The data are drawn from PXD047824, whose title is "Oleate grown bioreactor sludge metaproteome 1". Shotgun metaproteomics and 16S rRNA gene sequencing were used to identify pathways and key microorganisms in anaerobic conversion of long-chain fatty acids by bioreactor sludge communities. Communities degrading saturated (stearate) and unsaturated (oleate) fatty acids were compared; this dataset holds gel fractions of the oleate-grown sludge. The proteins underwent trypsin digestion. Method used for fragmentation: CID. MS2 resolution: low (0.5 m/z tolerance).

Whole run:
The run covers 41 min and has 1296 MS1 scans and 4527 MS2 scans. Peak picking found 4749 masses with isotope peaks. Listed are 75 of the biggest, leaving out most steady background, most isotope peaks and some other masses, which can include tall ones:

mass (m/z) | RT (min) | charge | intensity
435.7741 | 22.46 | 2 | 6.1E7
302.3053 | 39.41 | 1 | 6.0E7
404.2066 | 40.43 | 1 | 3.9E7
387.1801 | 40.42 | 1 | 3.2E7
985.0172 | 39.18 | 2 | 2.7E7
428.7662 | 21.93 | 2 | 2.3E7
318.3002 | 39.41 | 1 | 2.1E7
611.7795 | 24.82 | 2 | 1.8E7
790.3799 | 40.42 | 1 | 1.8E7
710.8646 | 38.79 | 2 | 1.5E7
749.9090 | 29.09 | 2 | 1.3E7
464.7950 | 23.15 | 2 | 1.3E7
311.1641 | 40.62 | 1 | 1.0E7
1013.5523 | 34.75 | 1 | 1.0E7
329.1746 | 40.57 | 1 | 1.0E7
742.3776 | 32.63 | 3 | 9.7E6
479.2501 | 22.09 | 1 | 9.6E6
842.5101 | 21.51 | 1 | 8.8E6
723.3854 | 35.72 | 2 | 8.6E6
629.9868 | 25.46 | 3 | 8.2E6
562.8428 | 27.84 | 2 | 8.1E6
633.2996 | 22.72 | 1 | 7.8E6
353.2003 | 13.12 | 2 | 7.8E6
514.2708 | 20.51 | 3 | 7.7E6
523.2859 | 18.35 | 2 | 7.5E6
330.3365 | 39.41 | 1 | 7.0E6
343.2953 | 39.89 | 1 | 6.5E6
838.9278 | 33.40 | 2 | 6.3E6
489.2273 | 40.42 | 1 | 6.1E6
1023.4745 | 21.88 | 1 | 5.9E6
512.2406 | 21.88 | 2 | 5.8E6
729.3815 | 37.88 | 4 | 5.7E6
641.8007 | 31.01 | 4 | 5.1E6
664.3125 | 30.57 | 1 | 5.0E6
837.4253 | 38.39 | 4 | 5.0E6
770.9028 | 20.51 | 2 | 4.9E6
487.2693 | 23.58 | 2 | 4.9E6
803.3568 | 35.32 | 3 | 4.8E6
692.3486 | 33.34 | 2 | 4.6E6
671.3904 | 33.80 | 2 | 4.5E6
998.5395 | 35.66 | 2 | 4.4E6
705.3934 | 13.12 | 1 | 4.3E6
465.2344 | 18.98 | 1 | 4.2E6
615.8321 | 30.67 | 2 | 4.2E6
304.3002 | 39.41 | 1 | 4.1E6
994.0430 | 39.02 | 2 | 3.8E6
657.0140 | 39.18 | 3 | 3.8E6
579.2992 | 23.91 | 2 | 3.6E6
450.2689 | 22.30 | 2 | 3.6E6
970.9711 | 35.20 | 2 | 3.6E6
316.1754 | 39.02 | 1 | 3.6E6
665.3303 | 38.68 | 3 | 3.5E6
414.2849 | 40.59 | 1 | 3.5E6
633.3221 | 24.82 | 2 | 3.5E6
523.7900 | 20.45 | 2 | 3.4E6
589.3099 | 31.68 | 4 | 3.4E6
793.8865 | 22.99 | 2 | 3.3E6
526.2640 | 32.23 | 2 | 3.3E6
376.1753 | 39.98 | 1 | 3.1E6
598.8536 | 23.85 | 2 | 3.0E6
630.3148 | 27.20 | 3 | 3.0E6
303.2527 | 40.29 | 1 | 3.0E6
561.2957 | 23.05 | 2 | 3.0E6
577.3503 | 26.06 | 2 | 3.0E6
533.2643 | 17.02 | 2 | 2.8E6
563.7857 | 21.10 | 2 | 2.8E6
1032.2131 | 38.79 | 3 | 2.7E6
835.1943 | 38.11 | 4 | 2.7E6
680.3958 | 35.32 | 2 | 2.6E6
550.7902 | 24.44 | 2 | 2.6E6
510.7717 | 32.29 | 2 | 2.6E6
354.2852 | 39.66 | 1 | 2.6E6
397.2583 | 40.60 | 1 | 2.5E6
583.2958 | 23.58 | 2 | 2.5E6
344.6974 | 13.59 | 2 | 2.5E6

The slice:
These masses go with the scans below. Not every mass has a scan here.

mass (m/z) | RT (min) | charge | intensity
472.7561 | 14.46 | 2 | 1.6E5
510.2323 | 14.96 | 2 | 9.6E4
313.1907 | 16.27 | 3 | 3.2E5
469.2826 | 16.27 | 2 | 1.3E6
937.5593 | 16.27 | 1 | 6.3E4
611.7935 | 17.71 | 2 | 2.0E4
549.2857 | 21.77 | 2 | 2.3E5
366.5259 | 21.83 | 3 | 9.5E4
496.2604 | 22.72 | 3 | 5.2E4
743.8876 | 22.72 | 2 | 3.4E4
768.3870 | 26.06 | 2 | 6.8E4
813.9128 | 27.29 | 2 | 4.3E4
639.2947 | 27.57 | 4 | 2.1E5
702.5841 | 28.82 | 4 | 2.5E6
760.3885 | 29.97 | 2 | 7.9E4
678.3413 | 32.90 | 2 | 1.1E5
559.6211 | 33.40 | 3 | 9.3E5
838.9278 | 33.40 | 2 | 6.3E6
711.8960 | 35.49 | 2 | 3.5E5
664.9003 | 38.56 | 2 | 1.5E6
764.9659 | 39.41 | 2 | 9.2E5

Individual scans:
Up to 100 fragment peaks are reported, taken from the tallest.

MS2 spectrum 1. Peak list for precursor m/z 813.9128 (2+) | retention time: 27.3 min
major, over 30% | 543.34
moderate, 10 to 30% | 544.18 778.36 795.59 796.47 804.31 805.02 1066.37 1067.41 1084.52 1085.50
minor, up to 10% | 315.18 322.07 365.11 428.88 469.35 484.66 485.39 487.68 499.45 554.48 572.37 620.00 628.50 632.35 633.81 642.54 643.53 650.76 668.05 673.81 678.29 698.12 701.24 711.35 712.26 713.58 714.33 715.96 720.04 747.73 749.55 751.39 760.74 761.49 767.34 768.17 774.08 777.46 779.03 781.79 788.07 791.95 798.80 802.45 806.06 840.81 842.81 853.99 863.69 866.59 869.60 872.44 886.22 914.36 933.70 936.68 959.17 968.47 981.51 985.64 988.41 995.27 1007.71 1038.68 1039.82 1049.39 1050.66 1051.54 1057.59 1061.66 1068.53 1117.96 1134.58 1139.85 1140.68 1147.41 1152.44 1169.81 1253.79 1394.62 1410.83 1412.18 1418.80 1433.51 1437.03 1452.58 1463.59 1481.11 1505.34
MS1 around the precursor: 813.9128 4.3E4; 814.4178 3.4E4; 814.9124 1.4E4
Interpreted peaks:
y5 543.34
y6 642.54
y7 713.58
y10 1038.68
y12 1253.79
b10 985.64
b11 1084.52
b6-NH3 572.37
b8-H2O 767.34
b10-NH3 968.47
b11-H2O 1066.37
b11-NH3 1067.41
parent-H2O++ 805.02
y5 isotope 544.18
b8-H2O isotope 768.17
y10 isotope 1039.82
b11-NH3 isotope 1068.53
b11 isotope 1085.50
Matches:
* MNGATNPVEAVPGTIR | very likely

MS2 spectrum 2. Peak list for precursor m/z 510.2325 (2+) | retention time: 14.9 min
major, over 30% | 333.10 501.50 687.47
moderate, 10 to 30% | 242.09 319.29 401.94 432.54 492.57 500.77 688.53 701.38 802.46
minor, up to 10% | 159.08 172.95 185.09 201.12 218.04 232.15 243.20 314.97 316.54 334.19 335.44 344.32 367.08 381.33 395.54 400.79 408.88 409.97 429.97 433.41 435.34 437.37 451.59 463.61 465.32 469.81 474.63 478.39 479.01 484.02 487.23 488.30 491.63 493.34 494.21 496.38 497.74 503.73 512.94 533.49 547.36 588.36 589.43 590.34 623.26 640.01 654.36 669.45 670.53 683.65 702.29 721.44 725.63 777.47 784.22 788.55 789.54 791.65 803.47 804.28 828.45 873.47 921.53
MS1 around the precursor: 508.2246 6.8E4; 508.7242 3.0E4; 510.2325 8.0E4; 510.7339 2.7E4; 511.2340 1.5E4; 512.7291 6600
Interpreted peaks:
y2 232.15
y3 319.29
y4 432.54
y7 687.47
y7++ 344.32
y8 802.46
y8++ 401.94
b2 218.04
b3 333.10
b6 588.36
b7 701.38
b8 788.55
y7-H2O 669.45
parent-H2O++ 501.50
y4 isotope 433.41
b6 isotope 589.43
y7-H2O isotope 670.53
y7 isotope 688.53
b7 isotope 702.29
b8 isotope 789.54
y8 isotope 803.47
Matches:
* GC[Carbamidomethyl]DPGTLSGR | near certain

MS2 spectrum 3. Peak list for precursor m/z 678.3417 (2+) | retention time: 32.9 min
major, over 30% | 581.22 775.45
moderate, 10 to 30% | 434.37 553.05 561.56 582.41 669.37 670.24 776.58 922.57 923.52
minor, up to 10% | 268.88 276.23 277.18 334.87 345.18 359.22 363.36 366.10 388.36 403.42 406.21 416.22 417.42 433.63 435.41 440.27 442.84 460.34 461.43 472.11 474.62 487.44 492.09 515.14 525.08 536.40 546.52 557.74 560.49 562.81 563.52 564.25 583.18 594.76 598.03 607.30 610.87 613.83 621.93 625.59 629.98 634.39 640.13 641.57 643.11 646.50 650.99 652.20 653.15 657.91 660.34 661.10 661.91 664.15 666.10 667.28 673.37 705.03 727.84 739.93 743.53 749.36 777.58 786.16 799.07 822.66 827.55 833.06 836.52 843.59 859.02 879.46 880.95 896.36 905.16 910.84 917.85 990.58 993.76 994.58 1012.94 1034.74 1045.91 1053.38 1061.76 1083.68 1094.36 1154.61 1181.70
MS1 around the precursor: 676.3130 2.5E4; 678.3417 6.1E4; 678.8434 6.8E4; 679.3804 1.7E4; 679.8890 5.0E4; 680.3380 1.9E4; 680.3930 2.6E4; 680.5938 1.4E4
Interpreted peaks:
y4 460.34
y5 607.30
y7 775.45
y7++ 388.36
y8 922.57
y9 993.76
y10++ 561.56
b3 363.36
b4 434.37
b5 581.22
b7 749.36
b8 896.36
b11 1181.70
b4-H2O 416.22
b5-H2O 563.52
b5-NH3 564.25
b8-NH3 879.46
parent-H2O++ 669.37
parent-NH3++ 670.24
b4-H2O isotope 417.42
b4 isotope 435.41
y4 isotope 461.43
b5 isotope 582.41
y7 isotope 776.58
y8 isotope 923.52
y9 isotope 994.58
Matches:
* FSQAFPAFGVER | near certain

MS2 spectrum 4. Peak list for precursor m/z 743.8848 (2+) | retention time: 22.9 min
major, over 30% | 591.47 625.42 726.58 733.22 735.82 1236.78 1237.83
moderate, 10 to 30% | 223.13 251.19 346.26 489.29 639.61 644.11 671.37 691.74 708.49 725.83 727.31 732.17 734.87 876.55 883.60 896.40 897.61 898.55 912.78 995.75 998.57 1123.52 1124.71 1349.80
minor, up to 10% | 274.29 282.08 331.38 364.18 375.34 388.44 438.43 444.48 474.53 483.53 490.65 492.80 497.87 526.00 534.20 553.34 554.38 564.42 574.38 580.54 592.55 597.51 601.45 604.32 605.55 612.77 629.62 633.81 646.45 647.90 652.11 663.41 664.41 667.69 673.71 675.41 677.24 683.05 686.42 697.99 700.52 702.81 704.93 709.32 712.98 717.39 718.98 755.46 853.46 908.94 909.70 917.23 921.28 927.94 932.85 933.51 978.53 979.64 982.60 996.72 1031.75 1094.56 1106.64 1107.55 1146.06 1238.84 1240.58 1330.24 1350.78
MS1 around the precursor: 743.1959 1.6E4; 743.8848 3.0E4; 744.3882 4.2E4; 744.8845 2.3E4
Interpreted peaks:
y2 274.29
y3 331.38
y4 388.44
y5 489.29
y6 604.32
y7 733.22
y8 896.40
y9 995.75
y10 1123.52
y11 1236.78
y12 1349.80
b2 251.19
b3 364.18
b5 591.47
b7 883.60
b8 998.57
y9-NH3 978.53
y10-NH3 1106.64
b3-H2O 346.26
b5-NH3 574.38
a2 223.13
parent-H2O++ 734.87
parent-NH3++ 735.82
b5 isotope 592.55
y9-NH3 isotope 979.64
y9 isotope 996.72
y10 isotope 1124.71
y11 isotope 1237.83
y12 isotope 1350.78
Matches:
* HIIQVYEDTGGVR | near certain

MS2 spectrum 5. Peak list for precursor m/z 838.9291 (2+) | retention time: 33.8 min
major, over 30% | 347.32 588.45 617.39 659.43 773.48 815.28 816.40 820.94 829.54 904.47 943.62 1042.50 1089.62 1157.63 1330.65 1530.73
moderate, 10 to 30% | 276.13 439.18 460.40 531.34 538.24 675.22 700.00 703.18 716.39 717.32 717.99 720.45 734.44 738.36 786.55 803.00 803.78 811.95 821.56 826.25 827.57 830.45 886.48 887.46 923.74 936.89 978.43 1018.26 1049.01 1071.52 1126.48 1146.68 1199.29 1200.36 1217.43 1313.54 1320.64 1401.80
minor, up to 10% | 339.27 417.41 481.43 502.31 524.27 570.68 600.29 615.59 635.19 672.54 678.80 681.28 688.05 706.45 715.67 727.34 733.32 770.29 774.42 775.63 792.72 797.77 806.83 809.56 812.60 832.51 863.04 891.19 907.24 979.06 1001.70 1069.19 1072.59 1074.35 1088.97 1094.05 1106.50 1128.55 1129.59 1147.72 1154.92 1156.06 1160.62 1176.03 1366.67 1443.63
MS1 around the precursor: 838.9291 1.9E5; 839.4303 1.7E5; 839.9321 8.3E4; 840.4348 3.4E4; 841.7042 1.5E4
Interpreted peaks:
y2 276.13
y3 347.32
y4 460.40
y5 531.34
y6 588.45
y7 659.43
y8 773.48
y10 943.62
y11 1042.50
y12 1157.63
y13 1320.64
y14++ 717.99
b5 635.19
b6 734.44
b8 904.47
b10 1089.62
b11 1146.68
b13 1330.65
b14 1401.80
b15 1530.73
y9-NH3 827.57
b3-H2O 339.27
b4-H2O 502.31
b5-H2O 617.39
b6-H2O 716.39
b6-NH3 717.32
b7-NH3 816.40
b8-H2O 886.48
b10-H2O 1071.52
b11-H2O 1128.55
a6 706.45
parent-H2O++ 829.54
b11 isotope 1147.72
Matches:
* ELNYDVVANAGALAEK | near certain

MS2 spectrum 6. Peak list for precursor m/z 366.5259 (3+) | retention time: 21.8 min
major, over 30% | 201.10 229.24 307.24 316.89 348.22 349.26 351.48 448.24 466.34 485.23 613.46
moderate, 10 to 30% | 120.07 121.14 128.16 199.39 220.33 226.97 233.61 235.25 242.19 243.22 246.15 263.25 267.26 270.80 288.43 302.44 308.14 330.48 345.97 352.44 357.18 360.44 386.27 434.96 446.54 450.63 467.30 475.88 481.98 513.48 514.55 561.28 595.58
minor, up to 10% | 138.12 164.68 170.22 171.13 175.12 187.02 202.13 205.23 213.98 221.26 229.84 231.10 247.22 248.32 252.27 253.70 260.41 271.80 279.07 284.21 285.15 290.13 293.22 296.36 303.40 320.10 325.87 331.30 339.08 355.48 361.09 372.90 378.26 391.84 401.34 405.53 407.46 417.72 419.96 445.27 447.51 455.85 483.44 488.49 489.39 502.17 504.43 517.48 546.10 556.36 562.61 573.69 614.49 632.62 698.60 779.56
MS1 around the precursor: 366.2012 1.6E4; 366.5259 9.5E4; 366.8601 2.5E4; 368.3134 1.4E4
Interpreted peaks:
y3 351.48
y4 466.34
y5 613.46
y5++ 307.24
y6++ 357.18
b3 386.27
b4++ 243.22
b5++ 316.89
a2 229.24
b4 or y8++ 485.23
Imm-F 120.07
y4 isotope 467.30
Matches:
* KQEVFDFGK | very likely

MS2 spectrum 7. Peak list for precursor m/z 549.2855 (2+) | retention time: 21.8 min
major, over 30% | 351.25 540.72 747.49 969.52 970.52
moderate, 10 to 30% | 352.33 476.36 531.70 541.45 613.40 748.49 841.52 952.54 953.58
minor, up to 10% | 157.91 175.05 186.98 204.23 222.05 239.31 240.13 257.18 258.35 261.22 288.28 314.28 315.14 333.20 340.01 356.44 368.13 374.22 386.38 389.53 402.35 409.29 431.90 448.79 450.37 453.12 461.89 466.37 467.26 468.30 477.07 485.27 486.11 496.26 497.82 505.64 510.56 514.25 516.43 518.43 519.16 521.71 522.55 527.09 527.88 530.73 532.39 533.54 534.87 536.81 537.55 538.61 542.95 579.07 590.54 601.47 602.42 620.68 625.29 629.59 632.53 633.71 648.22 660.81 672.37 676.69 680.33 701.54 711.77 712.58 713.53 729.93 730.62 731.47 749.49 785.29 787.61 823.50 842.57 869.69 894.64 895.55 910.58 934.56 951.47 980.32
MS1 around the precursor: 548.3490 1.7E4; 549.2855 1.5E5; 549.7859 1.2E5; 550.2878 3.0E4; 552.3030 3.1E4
The same neutral mass as scan 6, in a different charge state and at about the same time. The peaks in common include scan 6's b3, y3, y4 and y5.
Interpreted peaks:
y2 204.23
y3 351.25
y4 466.37
y5 613.40
y6 712.58
y7 841.52
y8 969.52
b3 386.38
b5 632.53
b6 747.49
b7 894.64
b8 951.47
y8-NH3 952.54
b2-H2O 239.31
b2-NH3 240.13
b8++ or y8-H2O++ 476.36
b4 or y8++ 485.27
parent-H2O++ 540.72
y3 isotope 352.33
b5 isotope 633.71
y6 isotope 713.53
b6 isotope 748.49
y7 isotope 842.57
b7 isotope 895.55
y8-NH3 isotope 953.58
y8 isotope 970.52
Matches:
* KQEVFDFGK | near certain

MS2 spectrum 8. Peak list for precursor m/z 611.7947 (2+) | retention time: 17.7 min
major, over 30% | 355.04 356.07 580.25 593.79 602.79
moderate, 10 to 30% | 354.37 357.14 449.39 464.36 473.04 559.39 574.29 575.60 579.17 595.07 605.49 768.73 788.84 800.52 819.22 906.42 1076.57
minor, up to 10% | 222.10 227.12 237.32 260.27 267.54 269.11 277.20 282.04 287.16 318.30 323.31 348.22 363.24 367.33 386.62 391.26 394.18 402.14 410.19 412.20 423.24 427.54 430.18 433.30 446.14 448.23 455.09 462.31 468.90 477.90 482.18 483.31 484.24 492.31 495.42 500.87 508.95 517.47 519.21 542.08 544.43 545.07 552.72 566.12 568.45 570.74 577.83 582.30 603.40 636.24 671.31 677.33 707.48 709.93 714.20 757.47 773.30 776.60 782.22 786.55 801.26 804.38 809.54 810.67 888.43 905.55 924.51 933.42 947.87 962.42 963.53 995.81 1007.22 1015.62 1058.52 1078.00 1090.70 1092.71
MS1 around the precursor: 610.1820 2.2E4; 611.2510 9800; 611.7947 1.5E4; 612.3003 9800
Interpreted peaks:
y2 260.27
y3 423.24
y6 768.73
y7 905.55
b3 318.30
b4 455.09
b6 671.31
b7 800.52
b8 963.53
b9 1076.57
parent-H2O++ 602.79
Matches:
* M[Oxidation]GLHSEEYLK | toss-up

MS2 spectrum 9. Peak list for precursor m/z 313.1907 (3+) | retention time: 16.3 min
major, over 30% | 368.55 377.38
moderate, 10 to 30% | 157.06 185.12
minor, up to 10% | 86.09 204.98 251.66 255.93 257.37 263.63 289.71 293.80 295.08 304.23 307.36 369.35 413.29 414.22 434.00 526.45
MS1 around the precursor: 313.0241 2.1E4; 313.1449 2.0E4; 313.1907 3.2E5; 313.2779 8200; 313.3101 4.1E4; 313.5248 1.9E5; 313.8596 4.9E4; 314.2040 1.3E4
Interpreted peaks:
y3 413.29
y6++ 377.38
y7++ 434.00
b2 185.12
y6-H2O++ 368.55
Imm-L/I 86.09
y3 isotope 414.22
Matches:
* ALQVITHR | near certain

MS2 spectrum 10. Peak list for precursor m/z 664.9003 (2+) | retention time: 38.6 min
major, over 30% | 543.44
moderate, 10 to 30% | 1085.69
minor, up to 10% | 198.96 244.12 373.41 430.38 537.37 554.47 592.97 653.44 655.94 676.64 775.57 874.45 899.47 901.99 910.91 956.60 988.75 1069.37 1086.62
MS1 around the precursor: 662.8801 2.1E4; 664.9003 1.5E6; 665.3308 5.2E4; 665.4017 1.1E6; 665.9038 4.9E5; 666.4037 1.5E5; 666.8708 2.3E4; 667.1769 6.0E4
Interpreted peaks:
y3 373.41
y4 430.38
y7 775.57
y10 1085.69
y10++ 543.44
y11++ 592.97
b3 244.12
b6 554.47
b7 653.44
b9 899.47
b10 956.60
parent-H2O++ 655.94
y10 isotope 1086.62
Matches:
* SGVPNVVFVGLLK | near certain

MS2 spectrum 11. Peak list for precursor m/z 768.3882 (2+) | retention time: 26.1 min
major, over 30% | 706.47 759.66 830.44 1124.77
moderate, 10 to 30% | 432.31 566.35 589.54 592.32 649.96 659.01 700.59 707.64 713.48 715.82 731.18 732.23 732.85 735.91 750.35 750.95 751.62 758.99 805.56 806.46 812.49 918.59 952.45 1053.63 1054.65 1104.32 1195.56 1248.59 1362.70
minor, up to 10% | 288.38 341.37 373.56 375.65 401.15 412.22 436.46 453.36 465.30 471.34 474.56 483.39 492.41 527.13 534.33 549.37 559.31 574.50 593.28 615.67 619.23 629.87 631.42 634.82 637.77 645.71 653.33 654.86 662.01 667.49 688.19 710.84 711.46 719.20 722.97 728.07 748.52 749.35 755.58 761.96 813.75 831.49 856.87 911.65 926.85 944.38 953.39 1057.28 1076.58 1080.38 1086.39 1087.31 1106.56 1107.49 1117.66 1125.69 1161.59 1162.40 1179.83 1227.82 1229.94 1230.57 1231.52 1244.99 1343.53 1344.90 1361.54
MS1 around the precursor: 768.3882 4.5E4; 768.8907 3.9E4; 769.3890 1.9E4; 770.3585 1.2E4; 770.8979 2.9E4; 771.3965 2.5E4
Interpreted peaks:
y2 288.38
y4 432.31
y5 592.32
y6 706.47
y7 805.56
y8 952.45
y9 1053.63
y10 1124.77
y11 1195.56
y14++ 732.85
b4 341.37
b5 412.22
b6 483.39
b9 830.44
b10 944.38
b12 1161.59
b13 1248.59
b14 1361.54
y10-H2O 1106.56
b6-H2O 465.30
b7-H2O 566.35
b8-H2O 713.48
b9-H2O 812.49
b13-H2O 1230.57
b13-NH3 1231.52
a11 1076.58
parent-H2O++ 759.66
y5 isotope 593.28
y6 isotope 707.64
b9 isotope 831.49
y8 isotope 953.39
y9 isotope 1054.65
y10 isotope 1125.69
b12 isotope 1162.40
Matches:
* AGVLAATM[Oxidation]VNC[Carbamidomethyl]GSLR | near certain

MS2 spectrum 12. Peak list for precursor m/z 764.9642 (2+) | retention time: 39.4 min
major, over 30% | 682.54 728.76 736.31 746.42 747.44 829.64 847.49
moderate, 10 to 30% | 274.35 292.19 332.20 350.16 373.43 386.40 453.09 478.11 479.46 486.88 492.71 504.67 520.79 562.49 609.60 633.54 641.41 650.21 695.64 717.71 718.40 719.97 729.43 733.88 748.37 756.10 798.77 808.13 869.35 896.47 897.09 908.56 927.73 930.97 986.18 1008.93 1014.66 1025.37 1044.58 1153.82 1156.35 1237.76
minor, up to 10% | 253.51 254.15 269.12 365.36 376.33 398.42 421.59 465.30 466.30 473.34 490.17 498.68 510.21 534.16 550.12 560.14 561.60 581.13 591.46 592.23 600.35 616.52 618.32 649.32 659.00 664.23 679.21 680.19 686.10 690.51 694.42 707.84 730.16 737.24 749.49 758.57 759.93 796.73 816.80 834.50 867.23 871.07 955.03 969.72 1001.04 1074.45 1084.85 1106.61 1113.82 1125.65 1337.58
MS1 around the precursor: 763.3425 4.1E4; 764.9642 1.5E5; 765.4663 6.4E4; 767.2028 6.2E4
Interpreted peaks:
y2 274.35
y3 373.43
y6 682.54
y7++ 398.42
y10 1153.82
y11++ 659.00
b3 376.33
b4 562.49
b5 633.54
b7 847.49
b7-H2O 829.64
b11-H2O 1237.76
parent-H2O++ 756.10
Matches:
* VLYWATIPVLVVR | very likely

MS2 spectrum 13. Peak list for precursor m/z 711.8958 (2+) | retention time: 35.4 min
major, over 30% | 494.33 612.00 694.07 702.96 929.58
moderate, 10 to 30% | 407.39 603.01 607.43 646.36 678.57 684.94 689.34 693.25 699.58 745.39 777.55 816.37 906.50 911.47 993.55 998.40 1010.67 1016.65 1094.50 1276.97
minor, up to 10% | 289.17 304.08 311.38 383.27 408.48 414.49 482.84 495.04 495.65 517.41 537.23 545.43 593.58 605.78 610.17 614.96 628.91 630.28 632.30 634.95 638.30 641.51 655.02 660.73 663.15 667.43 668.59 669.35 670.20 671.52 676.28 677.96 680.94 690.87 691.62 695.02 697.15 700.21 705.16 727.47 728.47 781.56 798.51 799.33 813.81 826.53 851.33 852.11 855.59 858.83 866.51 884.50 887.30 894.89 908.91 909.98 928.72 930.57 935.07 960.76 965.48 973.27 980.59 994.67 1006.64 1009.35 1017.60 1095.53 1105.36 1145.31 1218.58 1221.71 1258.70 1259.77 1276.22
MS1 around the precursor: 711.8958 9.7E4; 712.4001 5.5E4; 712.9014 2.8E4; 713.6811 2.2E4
Interpreted peaks:
y3 407.39
y4 494.33
y5 607.43
y6 678.57
y7 777.55
y8 906.50
y9 993.55
y10 1094.50
y11++ 612.00
b5 517.41
b6 646.36
b7 745.39
b8 816.37
b9 929.58
b10 1016.65
b12 1276.97
y11-H2O++ 603.01
b7-H2O 727.47
b8-H2O 798.51
b9-H2O 911.47
b10-H2O 998.40
b12-H2O 1258.70
parent-H2O++ 702.96
y3 isotope 408.48
b9 isotope 930.57
y9 isotope 994.67
b10 isotope 1017.60
y10 isotope 1095.53
Matches:
* LSQTSEVALSFLK | near certain

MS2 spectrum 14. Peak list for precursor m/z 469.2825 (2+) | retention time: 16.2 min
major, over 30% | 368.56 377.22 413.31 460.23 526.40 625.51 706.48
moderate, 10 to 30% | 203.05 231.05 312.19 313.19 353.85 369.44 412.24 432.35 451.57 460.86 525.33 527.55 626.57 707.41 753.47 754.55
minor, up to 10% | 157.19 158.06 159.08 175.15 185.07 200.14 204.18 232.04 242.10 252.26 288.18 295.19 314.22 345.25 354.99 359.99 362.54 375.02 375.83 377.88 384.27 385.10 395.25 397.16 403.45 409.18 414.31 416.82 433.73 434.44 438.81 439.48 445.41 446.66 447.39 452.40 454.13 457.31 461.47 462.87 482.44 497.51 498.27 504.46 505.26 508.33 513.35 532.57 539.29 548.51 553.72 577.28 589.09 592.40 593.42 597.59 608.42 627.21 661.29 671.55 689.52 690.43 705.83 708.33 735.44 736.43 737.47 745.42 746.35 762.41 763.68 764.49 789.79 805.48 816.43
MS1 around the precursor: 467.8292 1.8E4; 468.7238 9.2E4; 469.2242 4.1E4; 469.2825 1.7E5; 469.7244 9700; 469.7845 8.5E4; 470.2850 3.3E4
The same neutral mass as scan 9, in a different charge state and at about the same time. Recurring here: scan 9's b2, y3 and y6++.
Interpreted peaks:
y1 175.15
y2 312.19
y3 413.31
y4 526.40
y5 625.51
y6 753.47
y6++ 377.22
b2 185.07
b3 313.19
b4 412.24
b5 525.33
y6-NH3 736.43
b7-H2O 745.42
a4 384.27
parent-H2O++ 460.23
y3 isotope 414.31
y4 isotope 527.55
y5 isotope 626.57
y6-NH3 isotope 737.47
b7-H2O isotope 746.35
y6 isotope 754.55
Matches:
* ALQVITHR | near certain

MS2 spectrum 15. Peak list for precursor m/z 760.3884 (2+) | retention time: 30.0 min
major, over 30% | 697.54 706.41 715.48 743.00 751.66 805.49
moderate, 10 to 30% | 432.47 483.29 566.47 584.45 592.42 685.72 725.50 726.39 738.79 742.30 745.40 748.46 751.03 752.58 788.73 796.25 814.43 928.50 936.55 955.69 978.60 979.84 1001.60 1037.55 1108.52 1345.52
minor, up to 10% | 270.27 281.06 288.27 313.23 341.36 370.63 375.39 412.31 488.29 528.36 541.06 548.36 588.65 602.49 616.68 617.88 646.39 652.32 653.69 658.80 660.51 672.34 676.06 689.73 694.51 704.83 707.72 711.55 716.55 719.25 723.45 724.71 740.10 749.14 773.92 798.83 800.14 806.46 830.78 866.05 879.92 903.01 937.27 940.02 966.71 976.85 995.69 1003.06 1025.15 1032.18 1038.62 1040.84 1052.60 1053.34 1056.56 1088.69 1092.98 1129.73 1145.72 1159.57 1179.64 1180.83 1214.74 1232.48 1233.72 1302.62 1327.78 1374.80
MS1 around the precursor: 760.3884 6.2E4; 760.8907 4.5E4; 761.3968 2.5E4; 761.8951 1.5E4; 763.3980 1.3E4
Compared with scan 11, the neutral mass is about 16.00 Da lighter. The peaks in common include that scan's b4, b5, b6, y2, y4, y5, y6 and y7. Moved by the same mass: scan 11's b9 to 814.43, b10 to 928.50, b12 to 1145.72, b14 to 1345.52, y8 to 936.55.
Interpreted peaks:
y2 288.27
y3 375.39
y4 432.47
y5 592.42
y6 706.41
y7 805.49
y8 936.55
y9 1037.55
y10 1108.52
y11 1179.64
b4 341.36
b5 412.31
b6 483.29
b7 584.45
b8 715.48
b9 814.43
b10 928.50
b11 1088.69
b12 1145.72
b14 1345.52
y2-H2O 270.27
y13-NH3 1374.80
b7-H2O 566.47
b8-H2O 697.54
b13-H2O 1214.74
b14-H2O 1327.78
a4 313.23
parent-H2O++ 751.66
b8 isotope 716.55
y7 isotope 806.46
y9 isotope 1038.62
Matches:
* AGVLAATMVNC[Carbamidomethyl]GSLR | near certain

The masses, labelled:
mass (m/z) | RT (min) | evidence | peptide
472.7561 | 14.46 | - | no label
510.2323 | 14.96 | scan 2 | GC[Carbamidomethyl]DPGTLSGR
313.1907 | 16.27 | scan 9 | ALQVITHR
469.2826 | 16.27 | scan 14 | ALQVITHR
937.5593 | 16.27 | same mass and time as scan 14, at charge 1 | ALQVITHR
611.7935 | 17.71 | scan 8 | M[Oxidation]GLHSEEYLK (uncertain)
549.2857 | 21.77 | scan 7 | KQEVFDFGK
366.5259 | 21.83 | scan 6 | KQEVFDFGK
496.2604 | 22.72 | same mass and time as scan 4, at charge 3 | HIIQVYEDTGGVR
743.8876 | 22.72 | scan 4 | HIIQVYEDTGGVR
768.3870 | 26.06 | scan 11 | AGVLAATM[Oxidation]VNC[Carbamidomethyl]GSLR
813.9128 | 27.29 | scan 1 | MNGATNPVEAVPGTIR
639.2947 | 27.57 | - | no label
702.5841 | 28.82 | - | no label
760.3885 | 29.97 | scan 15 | AGVLAATMVNC[Carbamidomethyl]GSLR
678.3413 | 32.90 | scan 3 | FSQAFPAFGVER
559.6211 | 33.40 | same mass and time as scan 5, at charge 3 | ELNYDVVANAGALAEK
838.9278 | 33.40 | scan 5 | ELNYDVVANAGALAEK
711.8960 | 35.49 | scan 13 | LSQTSEVALSFLK
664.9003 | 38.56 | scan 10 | SGVPNVVFVGLLK
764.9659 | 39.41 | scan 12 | VLYWATIPVLVVR